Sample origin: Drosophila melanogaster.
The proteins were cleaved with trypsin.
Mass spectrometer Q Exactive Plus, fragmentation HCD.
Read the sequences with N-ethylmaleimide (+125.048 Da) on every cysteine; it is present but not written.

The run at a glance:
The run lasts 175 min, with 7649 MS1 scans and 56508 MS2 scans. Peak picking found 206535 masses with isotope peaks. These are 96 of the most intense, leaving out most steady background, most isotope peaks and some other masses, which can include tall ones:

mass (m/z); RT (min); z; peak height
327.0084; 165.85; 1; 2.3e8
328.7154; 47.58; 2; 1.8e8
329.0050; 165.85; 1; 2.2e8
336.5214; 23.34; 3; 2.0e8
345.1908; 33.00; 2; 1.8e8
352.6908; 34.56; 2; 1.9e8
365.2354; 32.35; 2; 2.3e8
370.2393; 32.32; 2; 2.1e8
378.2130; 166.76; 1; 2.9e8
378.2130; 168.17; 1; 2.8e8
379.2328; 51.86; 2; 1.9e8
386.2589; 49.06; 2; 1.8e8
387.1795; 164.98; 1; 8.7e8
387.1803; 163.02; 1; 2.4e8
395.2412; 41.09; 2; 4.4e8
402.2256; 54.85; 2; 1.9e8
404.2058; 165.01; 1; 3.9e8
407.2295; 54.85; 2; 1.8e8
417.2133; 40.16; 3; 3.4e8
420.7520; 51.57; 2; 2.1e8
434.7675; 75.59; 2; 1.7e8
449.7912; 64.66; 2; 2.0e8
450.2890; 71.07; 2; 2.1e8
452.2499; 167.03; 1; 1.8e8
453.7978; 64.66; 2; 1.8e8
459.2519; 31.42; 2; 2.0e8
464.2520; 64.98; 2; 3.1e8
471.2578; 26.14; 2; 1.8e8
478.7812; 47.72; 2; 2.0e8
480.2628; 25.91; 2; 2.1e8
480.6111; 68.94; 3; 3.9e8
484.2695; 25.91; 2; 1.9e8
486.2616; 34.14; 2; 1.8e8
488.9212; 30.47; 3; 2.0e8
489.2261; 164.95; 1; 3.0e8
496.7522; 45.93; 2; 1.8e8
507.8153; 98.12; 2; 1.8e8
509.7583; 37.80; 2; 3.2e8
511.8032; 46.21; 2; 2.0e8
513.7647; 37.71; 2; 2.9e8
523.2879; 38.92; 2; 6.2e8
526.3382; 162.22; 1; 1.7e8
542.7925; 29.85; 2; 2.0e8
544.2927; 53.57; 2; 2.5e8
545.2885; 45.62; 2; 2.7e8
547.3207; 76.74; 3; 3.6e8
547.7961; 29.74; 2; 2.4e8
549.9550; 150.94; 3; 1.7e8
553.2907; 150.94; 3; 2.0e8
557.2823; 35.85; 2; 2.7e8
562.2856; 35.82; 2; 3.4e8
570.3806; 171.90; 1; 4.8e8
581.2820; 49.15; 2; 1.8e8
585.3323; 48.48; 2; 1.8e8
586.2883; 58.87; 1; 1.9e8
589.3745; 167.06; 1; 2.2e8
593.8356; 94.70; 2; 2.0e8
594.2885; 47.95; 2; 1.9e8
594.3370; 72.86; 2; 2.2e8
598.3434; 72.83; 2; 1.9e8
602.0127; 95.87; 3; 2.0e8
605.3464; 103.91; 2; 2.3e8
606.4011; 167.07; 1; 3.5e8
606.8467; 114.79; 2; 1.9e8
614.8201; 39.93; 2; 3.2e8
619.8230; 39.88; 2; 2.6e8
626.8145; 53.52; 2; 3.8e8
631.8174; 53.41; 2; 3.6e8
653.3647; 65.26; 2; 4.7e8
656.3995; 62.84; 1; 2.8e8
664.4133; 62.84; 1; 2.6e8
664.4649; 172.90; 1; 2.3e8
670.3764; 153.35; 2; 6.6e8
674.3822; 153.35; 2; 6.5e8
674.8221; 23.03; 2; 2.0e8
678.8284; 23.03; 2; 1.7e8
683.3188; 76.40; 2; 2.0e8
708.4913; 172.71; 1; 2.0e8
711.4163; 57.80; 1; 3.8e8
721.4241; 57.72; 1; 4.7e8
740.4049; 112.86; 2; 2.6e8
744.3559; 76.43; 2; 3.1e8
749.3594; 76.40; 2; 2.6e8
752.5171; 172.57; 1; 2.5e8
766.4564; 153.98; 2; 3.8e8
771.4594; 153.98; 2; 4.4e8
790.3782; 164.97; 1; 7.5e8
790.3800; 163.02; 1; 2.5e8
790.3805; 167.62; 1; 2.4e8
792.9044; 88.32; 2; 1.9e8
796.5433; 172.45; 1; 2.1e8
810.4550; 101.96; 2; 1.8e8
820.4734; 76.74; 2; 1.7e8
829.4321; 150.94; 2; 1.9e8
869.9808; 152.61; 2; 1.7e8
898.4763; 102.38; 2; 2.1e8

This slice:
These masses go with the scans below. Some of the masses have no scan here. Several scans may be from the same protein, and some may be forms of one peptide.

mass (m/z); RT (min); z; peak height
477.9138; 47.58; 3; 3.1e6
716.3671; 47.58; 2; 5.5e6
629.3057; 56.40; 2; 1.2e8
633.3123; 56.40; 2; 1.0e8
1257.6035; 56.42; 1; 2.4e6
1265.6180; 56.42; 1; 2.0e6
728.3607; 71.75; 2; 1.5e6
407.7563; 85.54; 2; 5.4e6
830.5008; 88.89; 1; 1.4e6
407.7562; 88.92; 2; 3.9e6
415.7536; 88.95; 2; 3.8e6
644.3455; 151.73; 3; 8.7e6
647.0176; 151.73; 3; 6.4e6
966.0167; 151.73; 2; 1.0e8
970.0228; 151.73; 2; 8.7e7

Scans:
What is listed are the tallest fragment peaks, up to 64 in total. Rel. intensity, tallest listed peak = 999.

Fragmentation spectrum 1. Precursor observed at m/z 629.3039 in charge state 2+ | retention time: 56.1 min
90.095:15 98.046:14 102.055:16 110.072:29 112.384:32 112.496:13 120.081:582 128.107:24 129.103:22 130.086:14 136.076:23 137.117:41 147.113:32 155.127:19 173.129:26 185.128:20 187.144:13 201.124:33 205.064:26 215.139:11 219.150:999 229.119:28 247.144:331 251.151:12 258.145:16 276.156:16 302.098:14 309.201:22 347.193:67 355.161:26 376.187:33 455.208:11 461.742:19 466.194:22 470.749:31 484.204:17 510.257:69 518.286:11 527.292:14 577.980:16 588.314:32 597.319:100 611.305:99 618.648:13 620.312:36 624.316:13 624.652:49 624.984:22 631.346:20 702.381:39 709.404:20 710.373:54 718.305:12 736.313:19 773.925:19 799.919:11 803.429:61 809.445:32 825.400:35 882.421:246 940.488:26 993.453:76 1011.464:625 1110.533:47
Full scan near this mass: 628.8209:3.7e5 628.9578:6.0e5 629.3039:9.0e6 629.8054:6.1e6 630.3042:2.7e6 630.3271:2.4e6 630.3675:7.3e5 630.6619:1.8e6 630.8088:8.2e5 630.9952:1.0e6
Fragment ions:
147.113 y(1) +K
276.156 y(2) +E
347.193 y(3) +A
510.257 y(4) +Y
611.305 y(5) +T
710.373 y(6) +V
825.400 y(7) +D
882.421 y(8) +G
1011.464 y(9) +E
1110.533 y(10) +V
247.144 b(2) +FV
376.187 b(3) +E
129.103 y(1)-18
130.086 y(1)-17
258.145 y(2)-18
993.453 y(9)-18
219.150 a(2)
173.129 internal VT-28
201.124 internal VT
229.119 internal VE
302.098 internal EGD
102.055 immonium E
120.081 immonium F
136.076 immonium Y
Shortlist:
  FVEGDVTYAEK - confident, 99%
Source protein: T-complex protein 1 subunit theta (CCT8, Q7K3J0)

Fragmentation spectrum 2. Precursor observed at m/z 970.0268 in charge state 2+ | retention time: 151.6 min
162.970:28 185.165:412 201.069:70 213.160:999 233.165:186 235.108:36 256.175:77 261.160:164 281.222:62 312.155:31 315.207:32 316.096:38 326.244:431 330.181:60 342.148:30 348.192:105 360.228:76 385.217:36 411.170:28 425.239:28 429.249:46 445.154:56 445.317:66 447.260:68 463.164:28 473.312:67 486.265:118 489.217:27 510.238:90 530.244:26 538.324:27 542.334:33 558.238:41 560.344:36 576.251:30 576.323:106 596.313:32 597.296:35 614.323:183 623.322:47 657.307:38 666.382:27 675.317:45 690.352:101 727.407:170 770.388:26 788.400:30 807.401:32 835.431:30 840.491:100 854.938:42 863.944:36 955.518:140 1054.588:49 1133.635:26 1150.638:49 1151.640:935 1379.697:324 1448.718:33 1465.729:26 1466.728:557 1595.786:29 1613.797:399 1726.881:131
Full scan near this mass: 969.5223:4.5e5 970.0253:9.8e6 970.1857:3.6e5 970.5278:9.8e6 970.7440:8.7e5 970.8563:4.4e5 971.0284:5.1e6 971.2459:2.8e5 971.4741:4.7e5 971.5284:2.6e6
Fragment ions:
256.175 y(2) +TK[Label:13C(6)15N(2)]
385.217 y(3) +E
486.265 y(4) +T
614.323 y(5) +Q
727.407 y(6) +I
840.491 y(7) +I
955.518 y(8) +D
1054.588 y(9) +V
1151.640 y(10) +P
576.323 y(10)^2
1379.697 y(11) +C
690.352 y(11)^2
1466.728 y(12) +S
1613.797 y(13) +F
807.401 y(13)^2
1726.881 y(14) +I
863.944 y(14)^2
213.160 b(2) +IV
326.244 b(3) +I
473.312 b(4) +F
560.344 b(5) +S
788.400 b(6) +C
596.313 y(5)-18
597.296 y(5)-17
1133.635 y(10)-18
1448.718 y(12)-18
1595.786 y(13)-18
854.938 y(14)-18^2
542.334 b(5)-18
770.388 b(6)-18
185.165 a(2)
445.317 a(4)
233.165 internal IF-28
235.108 internal FS
261.160 internal IF
312.155 internal PVD
316.096 internal SC
330.181 internal IFS-18
348.192 internal IFS
360.228 internal VIF
425.239 internal PVDI
445.154 internal FSC-18
447.260 internal VIFS
463.164 internal FSC
538.324 internal PVDII
576.251 internal IFSC
666.382 internal PVDIIQ
Shortlist:
  IVIFSCPVDIIQTETK[Label:13C(6)15N(2)] - confident, 99%
Source protein: T-complex protein 1 subunit theta (CCT8, Q7K3J0)

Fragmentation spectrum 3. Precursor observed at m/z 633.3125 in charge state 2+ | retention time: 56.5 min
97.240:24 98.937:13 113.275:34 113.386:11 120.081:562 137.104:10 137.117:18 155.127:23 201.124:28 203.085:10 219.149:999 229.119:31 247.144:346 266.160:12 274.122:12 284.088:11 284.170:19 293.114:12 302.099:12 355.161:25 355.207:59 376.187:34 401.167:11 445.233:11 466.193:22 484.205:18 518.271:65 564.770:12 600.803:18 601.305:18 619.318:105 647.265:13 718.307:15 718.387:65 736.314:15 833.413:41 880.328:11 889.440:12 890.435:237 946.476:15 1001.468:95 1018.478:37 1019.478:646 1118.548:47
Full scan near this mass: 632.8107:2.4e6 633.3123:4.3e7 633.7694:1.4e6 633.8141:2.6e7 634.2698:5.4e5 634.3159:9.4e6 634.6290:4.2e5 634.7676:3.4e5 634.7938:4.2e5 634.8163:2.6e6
Compared with scan 1, the neutral mass is about 8.02 Da heavier. Recurring here: that scan's b(2) and b(3). Shifted by that mass: scan 1's y(1) to 155.127, y(2) to 284.170, y(3) to 355.207, y(4) to 518.271, y(5) to 619.318.
Fragment ions:
155.127 y(1) +K[Label:13C(6)15N(2)]
284.170 y(2) +E
355.207 y(3) +A
518.271 y(4) +Y
619.318 y(5) +T
718.387 y(6) +V
833.413 y(7) +D
890.435 y(8) +G
1019.478 y(9) +E
1118.548 y(10) +V
247.144 b(2) +FV
376.187 b(3) +E
137.117 y(1)-18
266.160 y(2)-18
601.305 y(5)-18
1001.468 y(9)-18
219.149 a(2)
201.124 internal VT
229.119 internal VE
284.088 internal EGD-18
302.099 internal EGD
401.167 internal VEGD
120.081 immonium F
Shortlist:
  FVEGDVTYAEK[Label:13C(6)15N(2)] - confident, 99%
Source protein: T-complex protein 1 subunit theta (CCT8, Q7K3J0)

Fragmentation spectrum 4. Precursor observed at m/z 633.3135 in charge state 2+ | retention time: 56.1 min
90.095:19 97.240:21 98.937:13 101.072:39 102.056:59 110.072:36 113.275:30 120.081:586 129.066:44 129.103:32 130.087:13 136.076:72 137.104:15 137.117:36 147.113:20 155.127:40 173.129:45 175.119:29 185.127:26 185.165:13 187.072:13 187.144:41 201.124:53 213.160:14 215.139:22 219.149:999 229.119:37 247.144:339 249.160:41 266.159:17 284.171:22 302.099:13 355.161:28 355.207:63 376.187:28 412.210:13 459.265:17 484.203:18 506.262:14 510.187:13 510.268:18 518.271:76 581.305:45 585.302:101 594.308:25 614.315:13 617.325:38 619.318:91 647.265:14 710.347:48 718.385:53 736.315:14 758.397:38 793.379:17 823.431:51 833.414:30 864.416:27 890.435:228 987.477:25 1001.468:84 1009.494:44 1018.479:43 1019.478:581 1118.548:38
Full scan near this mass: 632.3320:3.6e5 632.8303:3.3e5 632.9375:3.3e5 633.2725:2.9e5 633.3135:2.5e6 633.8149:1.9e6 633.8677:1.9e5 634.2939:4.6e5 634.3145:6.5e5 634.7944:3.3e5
Same precursor as scan 3 and at about the same time. The peaks in common include scan 3's y(3), y(4), y(5), y(6), y(7), y(8), y(9) and y(10).
Fragment ions:
155.127 y(1) +K[Label:13C(6)15N(2)]
284.171 y(2) +E
355.207 y(3) +A
518.271 y(4) +Y
619.318 y(5) +T
718.385 y(6) +V
833.414 y(7) +D
890.435 y(8) +G
1019.478 y(9) +E
1118.548 y(10) +V
247.144 b(2) +FV
376.187 b(3) +E
137.117 y(1)-18
266.159 y(2)-18
1001.468 y(9)-18
219.149 a(2)
173.129 internal VT-28
187.072 internal EG
201.124 internal VT
229.119 internal VE
302.099 internal EGD
102.056 immonium E
120.081 immonium F
136.076 immonium Y
Shortlist:
  FVEGDVTYAEK[Label:13C(6)15N(2)] - confident, 99%
Source protein: T-complex protein 1 subunit theta (CCT8, Q7K3J0)

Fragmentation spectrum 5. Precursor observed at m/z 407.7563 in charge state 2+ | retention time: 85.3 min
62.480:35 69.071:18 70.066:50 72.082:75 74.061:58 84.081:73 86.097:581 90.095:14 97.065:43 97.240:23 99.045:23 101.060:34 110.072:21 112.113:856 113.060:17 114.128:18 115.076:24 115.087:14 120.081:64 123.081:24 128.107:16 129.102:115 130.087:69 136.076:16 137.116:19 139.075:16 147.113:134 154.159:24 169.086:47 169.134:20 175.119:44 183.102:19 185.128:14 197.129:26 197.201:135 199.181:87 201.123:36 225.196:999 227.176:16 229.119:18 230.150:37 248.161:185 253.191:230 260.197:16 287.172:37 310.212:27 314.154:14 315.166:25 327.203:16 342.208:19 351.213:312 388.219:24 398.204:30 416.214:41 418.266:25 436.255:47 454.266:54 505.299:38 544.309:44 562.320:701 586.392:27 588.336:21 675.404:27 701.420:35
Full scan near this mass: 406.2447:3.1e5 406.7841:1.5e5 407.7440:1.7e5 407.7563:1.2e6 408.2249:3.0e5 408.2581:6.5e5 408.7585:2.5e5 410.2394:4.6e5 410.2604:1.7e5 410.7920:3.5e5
Fragment ions:
147.113 y(1) +K
248.161 y(2) +T
418.266 y(4) +GL
505.299 y(5) +S
562.320 y(6) +G
675.404 y(7) +L
253.191 b(2) +[Delta:H(2)C(2)]-IL
310.212 b(3) +G
454.266 b(5) +SG
129.102 y(1)-18
130.087 y(1)-17
230.150 y(2)-18
201.123 y(4)-17^2
544.309 y(6)-18
436.255 b(5)-18
112.113 a(1)
225.196 a(2)
315.166 internal LGSG
74.061 immonium T
84.081 immonium K-17
86.097 immonium L/I
Shortlist:
  [Delta:H(2)C(2)]-ILGSGLTK - likely, 80%
Source protein: T-complex protein 1 subunit theta (CCT8, Q7K3J0), if the peptide is right

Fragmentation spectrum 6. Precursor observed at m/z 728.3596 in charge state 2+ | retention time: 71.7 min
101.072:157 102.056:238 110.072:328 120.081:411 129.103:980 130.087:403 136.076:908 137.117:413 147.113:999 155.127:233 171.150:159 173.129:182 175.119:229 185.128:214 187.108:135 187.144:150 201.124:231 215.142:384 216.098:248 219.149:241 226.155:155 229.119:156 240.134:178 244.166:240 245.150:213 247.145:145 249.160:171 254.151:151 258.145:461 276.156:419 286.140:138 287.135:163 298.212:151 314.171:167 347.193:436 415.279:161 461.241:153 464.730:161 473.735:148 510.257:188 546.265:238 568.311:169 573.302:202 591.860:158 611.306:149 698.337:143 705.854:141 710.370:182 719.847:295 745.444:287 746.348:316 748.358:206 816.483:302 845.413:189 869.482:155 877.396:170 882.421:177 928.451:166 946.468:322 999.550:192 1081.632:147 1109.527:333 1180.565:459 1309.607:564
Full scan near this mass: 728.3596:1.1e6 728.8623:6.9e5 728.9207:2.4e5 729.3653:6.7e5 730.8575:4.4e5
Relative to scan 1, the neutral mass is about 198.11 Da heavier. Recurring here: that scan's y(1), y(2), y(3), y(4), y(5), y(6) and y(8).
Fragment ions:
147.113 y(1) +K
276.156 y(2) +E
347.193 y(3) +A
510.257 y(4) +Y
611.306 y(5) +T
710.370 y(6) +V
882.421 y(8) +GD
746.348 b(6)
845.413 b(7) +V
946.468 b(8) +T
473.735 b(8)^2
1109.527 b(9) +Y
1180.565 b(10) +A
1309.607 b(11) +E
129.103 y(1)-18
130.087 y(1)-17
258.145 y(2)-18
928.451 b(8)-18
464.730 b(8)-18^2
546.265 b(9)-18^2
719.847 precursor-17^2
173.129 internal VT-28
201.124 internal VT
219.149 internal FV-28
229.119 internal VE
247.145 internal FV
286.140 internal VEG
102.056 immonium E
120.081 immonium F
136.076 immonium Y
Shortlist:
  [Acetyl]-RFVEGDVTYAEK - possible, 55%
Source protein: T-complex protein 1 subunit theta (CCT8, Q7K3J0), if the peptide is right

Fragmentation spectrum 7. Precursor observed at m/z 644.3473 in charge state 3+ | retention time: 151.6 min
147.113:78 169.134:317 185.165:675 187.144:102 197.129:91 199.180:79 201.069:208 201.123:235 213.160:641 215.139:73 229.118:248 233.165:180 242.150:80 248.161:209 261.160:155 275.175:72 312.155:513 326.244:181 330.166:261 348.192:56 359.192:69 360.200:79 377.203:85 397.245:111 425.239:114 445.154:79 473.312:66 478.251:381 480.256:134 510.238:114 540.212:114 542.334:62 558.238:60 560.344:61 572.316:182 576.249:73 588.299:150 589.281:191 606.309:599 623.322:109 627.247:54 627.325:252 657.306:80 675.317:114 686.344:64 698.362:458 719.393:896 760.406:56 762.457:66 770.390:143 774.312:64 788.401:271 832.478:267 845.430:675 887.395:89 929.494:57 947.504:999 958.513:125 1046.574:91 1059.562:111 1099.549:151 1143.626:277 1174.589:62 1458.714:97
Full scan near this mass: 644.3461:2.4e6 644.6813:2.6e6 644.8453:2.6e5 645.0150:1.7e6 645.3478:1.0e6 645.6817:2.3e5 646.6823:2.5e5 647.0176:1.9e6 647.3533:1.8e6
Compared with scan 2, this peptide measures about 8.02 Da lighter. Recurring here: scan 2's b(2), b(3), b(4), b(5) and b(6). Shifted by that mass: that scan's y(2) to 248.161, y(3) to 377.203, y(4) to 478.251, y(5) to 606.309, y(6) to 719.393.
Fragment ions:
147.113 y(1) +K
248.161 y(2) +T
377.203 y(3) +E
478.251 y(4) +T
606.309 y(5) +Q
719.393 y(6) +I
360.200 y(6)^2
832.478 y(7) +I
947.504 y(8) +D
1046.574 y(9) +V
1143.626 y(10) +P
572.316 y(10)^2
686.344 y(11)^2 +C
1458.714 y(12) +S
213.160 b(2) +IV
326.244 b(3) +I
473.312 b(4) +F
560.344 b(5) +S
788.401 b(6) +C
1099.549 b(9) +PVD
359.192 y(3)-18
588.299 y(5)-18
589.281 y(5)-17
929.494 y(8)-18
542.334 b(5)-18
770.390 b(6)-18
185.165 a(2)
760.406 a(6)
169.134 internal PV-28
197.129 internal PV
201.123 internal DI-28
229.118 internal DI
233.165 internal IF-28
242.150 internal IQ
261.160 internal IF
312.155 internal PVD
348.192 internal IFS
425.239 internal PVDI
540.212 internal CPVD
576.249 internal IFSC
Shortlist:
  IVIFSCPVDIIQTETK - confident, 99%
Source protein: T-complex protein 1 subunit theta (CCT8, Q7K3J0)

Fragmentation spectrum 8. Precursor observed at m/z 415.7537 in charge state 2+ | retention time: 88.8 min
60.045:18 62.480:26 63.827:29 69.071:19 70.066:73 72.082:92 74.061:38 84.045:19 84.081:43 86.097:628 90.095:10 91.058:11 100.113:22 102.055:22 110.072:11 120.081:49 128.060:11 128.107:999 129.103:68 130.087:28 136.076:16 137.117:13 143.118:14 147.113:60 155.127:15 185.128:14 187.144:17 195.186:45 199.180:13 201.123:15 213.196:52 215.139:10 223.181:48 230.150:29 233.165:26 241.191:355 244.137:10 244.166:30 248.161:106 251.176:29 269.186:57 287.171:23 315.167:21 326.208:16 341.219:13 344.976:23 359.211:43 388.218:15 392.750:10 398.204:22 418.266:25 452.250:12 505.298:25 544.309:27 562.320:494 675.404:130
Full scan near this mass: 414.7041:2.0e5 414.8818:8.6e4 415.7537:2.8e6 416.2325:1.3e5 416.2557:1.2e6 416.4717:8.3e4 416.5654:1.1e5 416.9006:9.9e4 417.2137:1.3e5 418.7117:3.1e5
Fragment ions:
147.113 y(1) +K
248.161 y(2) +T
418.266 y(4) +GL
505.298 y(5) +S
562.320 y(6) +G
675.404 y(7) +L
269.186 b(2) +[Acetyl]-IL
326.208 b(3) +G
129.103 y(1)-18
130.087 y(1)-17
230.150 y(2)-18
201.123 y(4)-17^2
544.309 y(6)-18
251.176 b(2)-18
452.250 b(5)-18
128.107 a(1)
241.191 a(2)
187.144 internal LT-28
215.139 internal LT
315.167 internal LGSG
60.045 immonium S
74.061 immonium T
84.081 immonium K-17
86.097 immonium L/I
Shortlist:
  [Acetyl]-ILGSGLTK - probable, 85%
Source protein: T-complex protein 1 subunit theta (CCT8, Q7K3J0)

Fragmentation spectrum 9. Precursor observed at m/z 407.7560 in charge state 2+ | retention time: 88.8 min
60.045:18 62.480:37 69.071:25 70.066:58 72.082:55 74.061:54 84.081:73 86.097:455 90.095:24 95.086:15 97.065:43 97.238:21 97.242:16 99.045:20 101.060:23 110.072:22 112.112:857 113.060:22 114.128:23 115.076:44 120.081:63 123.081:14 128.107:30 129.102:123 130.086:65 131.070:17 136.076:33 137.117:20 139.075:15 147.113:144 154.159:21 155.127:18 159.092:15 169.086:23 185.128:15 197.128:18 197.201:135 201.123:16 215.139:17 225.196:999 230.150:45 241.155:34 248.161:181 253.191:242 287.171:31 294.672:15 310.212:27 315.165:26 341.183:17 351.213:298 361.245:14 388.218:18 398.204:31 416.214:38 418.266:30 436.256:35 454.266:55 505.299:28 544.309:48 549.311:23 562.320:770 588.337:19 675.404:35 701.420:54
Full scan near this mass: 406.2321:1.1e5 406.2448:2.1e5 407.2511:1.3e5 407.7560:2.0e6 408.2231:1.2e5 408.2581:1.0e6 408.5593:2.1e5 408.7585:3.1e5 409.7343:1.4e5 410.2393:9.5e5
Against scan 8, this peptide measures about 16.00 Da lighter. Shared peaks include scan 8's y(1), y(2), y(4), y(5), y(6) and y(7). Shifted by that mass: that scan's b(2) to 253.191, b(3) to 310.212.
Fragment ions:
147.113 y(1) +K
248.161 y(2) +T
361.245 y(3) +L
418.266 y(4) +G
505.299 y(5) +S
562.320 y(6) +G
675.404 y(7) +L
253.191 b(2) +[Delta:H(2)C(2)]-IL
310.212 b(3) +G
454.266 b(5) +SG
129.102 y(1)-18
130.086 y(1)-17
230.150 y(2)-18
201.123 y(4)-17^2
544.309 y(6)-18
436.256 b(5)-18
112.112 a(1)
225.196 a(2)
197.128 internal LT-18
215.139 internal LT
315.165 internal LGSG
60.045 immonium S
74.061 immonium T
84.081 immonium K-17
86.097 immonium L/I
Shortlist:
  [Delta:H(2)C(2)]-ILGSGLTK - likely, 75%
Source protein: T-complex protein 1 subunit theta (CCT8, Q7K3J0), if the peptide is right

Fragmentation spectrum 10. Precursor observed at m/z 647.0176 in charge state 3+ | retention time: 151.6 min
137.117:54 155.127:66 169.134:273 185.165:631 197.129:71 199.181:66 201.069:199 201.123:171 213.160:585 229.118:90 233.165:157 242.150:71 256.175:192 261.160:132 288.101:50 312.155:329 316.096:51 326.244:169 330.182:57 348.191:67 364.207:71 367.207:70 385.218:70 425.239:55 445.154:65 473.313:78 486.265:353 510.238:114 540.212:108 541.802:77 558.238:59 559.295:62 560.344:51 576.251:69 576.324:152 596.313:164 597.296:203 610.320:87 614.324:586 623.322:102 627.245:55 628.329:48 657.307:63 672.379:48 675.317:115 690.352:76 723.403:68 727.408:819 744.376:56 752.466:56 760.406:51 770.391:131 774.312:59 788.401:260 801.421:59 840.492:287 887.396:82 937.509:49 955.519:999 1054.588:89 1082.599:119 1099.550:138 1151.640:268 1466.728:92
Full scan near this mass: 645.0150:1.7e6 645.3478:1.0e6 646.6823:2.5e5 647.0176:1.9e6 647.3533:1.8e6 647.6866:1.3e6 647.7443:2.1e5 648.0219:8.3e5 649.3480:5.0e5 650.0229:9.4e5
Same neutral mass as scan 2, at another charge and at about the same time. Shared peaks include that scan's y(6), y(7), y(8), y(9), y(10), y(10)^2, y(11)^2 and y(12).
Fragment ions:
155.127 y(1) +K[Label:13C(6)15N(2)]
256.175 y(2) +T
385.218 y(3) +E
486.265 y(4) +T
614.324 y(5) +Q
727.408 y(6) +I
364.207 y(6)^2
840.492 y(7) +I
955.519 y(8) +D
1054.588 y(9) +V
1151.640 y(10) +P
576.324 y(10)^2
690.352 y(11)^2 +C
1466.728 y(12) +S
213.160 b(2) +IV
326.244 b(3) +I
473.313 b(4) +F
560.344 b(5) +S
788.401 b(6) +C
1099.550 b(9) +PVD
137.117 y(1)-18
367.207 y(3)-18
596.313 y(5)-18
597.296 y(5)-17
937.509 y(8)-18
770.391 b(6)-18
185.165 a(2)
760.406 a(6)
169.134 internal PV-28
197.129 internal PV
201.123 internal DI-28
229.118 internal DI
233.165 internal IF-28
242.150 internal IQ
261.160 internal IF
288.101 internal SC-28
312.155 internal PVD
316.096 internal SC
330.182 internal IFS-18
348.191 internal IFS
425.239 internal PVDI
540.212 internal CPVD
576.251 internal IFSC
Shortlist:
  IVIFSCPVDIIQTETK[Label:13C(6)15N(2)] - confident, 99%
Source protein: T-complex protein 1 subunit theta (CCT8, Q7K3J0)

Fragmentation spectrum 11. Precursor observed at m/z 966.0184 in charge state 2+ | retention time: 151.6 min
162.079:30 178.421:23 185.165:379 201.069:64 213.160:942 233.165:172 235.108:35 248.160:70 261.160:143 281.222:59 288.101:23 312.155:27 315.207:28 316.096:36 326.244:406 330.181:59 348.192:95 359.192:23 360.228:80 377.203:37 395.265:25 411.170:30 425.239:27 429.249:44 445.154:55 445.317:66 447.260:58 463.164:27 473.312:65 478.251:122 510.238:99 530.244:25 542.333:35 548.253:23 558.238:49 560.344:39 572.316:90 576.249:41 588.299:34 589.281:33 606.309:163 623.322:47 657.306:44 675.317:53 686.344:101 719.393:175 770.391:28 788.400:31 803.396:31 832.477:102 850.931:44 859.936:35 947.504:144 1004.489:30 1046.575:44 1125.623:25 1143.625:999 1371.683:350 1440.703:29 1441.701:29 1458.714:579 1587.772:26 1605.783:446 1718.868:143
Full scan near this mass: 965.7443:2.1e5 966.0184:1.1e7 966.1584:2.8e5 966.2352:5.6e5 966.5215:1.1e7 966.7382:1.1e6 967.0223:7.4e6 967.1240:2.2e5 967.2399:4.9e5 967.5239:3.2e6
The same neutral mass as scan 7, in a different charge state and at about the same time. Shared peaks include that scan's y(6), y(7), y(8), y(9), y(10), y(10)^2, y(11)^2 and y(12).
Fragment ions:
248.160 y(2) +TK
377.203 y(3) +E
478.251 y(4) +T
606.309 y(5) +Q
719.393 y(6) +I
832.477 y(7) +I
947.504 y(8) +D
1046.575 y(9) +V
1143.625 y(10) +P
572.316 y(10)^2
1371.683 y(11) +C
686.344 y(11)^2
1458.714 y(12) +S
1605.783 y(13) +F
803.396 y(13)^2
1718.868 y(14) +I
859.936 y(14)^2
213.160 b(2) +IV
326.244 b(3) +I
473.312 b(4) +F
560.344 b(5) +S
788.400 b(6) +C
359.192 y(3)-18
588.299 y(5)-18
589.281 y(5)-17
1125.623 y(10)-18
1440.703 y(12)-18
1587.772 y(13)-18
850.931 y(14)-18^2
542.333 b(5)-18
770.391 b(6)-18
185.165 a(2)
445.317 a(4)
233.165 internal IF-28
235.108 internal FS
261.160 internal IF
288.101 internal SC-28
312.155 internal PVD
316.096 internal SC
330.181 internal IFS-18
348.192 internal IFS
360.228 internal VIF
425.239 internal PVDI
445.154 internal FSC-18
447.260 internal VIFS
463.164 internal FSC
576.249 internal IFSC
1441.701 y(12)-18 isotope
Shortlist:
  IVIFSCPVDIIQTETK - confident, 99%
Source protein: T-complex protein 1 subunit theta (CCT8, Q7K3J0)

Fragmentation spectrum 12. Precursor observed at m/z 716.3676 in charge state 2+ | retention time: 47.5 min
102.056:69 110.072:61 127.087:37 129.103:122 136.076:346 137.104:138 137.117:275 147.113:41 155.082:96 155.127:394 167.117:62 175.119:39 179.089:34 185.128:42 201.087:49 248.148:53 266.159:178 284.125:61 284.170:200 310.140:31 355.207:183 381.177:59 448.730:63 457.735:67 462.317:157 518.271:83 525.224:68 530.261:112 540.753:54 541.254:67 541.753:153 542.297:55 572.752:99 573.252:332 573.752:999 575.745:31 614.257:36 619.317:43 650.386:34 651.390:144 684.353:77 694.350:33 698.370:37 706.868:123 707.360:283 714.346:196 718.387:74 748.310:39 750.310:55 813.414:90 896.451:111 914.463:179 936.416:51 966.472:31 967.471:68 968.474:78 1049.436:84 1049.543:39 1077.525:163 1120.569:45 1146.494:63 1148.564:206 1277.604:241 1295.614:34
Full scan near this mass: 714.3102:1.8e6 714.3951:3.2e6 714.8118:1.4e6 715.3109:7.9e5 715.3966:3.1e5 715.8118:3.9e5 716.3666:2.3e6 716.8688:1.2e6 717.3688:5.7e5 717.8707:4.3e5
Compared with scan 4, the neutral mass is about 166.11 Da heavier. Shared peaks include that scan's y(1), y(2), y(3), y(4), y(5) and y(6). Moved by the same mass: scan 4's b(3) to 542.297 (b(4) here).
Fragment ions:
155.127 y(1) +K[Label:13C(6)15N(2)]
284.170 y(2) +E
355.207 y(3) +A
518.271 y(4) +Y
619.317 y(5) +T
718.387 y(6) +V
542.297 b(4)
714.346 b(6) +GD
813.414 b(7) +V
914.463 b(8) +T
457.735 b(8)^2
1077.525 b(9) +Y
1148.564 b(10) +A
1277.604 b(11) +E
137.117 y(1)-18
266.159 y(2)-18
896.451 b(8)-18
448.730 b(8)-18^2
530.261 b(9)-18^2
1120.569 a(10)
707.360 precursor-18^2
201.087 internal AE
102.056 immonium E
136.076 immonium Y
Shortlist:
  R[Label:13C(6)15N(4)]FVEGDVTYAEK[Label:13C(6)15N(2)] - confident, 99%
Source protein: T-complex protein 1 subunit theta (CCT8, Q7K3J0)

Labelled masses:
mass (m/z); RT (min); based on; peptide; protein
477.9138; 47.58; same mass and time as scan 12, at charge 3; R[Label:13C(6)15N(4)]FVEGDVTYAEK[Label:13C(6)15N(2)]; CCT8
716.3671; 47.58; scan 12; R[Label:13C(6)15N(4)]FVEGDVTYAEK[Label:13C(6)15N(2)]; CCT8
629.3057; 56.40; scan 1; FVEGDVTYAEK; CCT8
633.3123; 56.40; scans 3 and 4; FVEGDVTYAEK[Label:13C(6)15N(2)]; CCT8
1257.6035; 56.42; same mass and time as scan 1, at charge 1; FVEGDVTYAEK; CCT8
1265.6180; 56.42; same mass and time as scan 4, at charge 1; FVEGDVTYAEK[Label:13C(6)15N(2)]; CCT8
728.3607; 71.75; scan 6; [Acetyl]-RFVEGDVTYAEK (uncertain); CCT8, if the peptide is right
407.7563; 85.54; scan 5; [Delta:H(2)C(2)]-ILGSGLTK (uncertain); CCT8, if the peptide is right
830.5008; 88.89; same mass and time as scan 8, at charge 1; [Acetyl]-ILGSGLTK; CCT8
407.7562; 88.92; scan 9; [Delta:H(2)C(2)]-ILGSGLTK (uncertain); CCT8, if the peptide is right
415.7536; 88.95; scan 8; [Acetyl]-ILGSGLTK; CCT8
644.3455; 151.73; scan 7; IVIFSCPVDIIQTETK; CCT8
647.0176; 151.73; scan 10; IVIFSCPVDIIQTETK[Label:13C(6)15N(2)]; CCT8
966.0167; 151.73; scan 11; IVIFSCPVDIIQTETK; CCT8
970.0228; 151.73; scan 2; IVIFSCPVDIIQTETK[Label:13C(6)15N(2)]; CCT8

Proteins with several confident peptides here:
- Scans 1, 2, 3, 4, 7, 8, 10, 11 and 12: 4 peptides of T-complex protein 1 subunit theta (CCT8, Q7K3J0). These scans cover residues 207-214, 225-236 and 239-254 of its 546 residues. Scans 5, 6 and 9 may belong here too.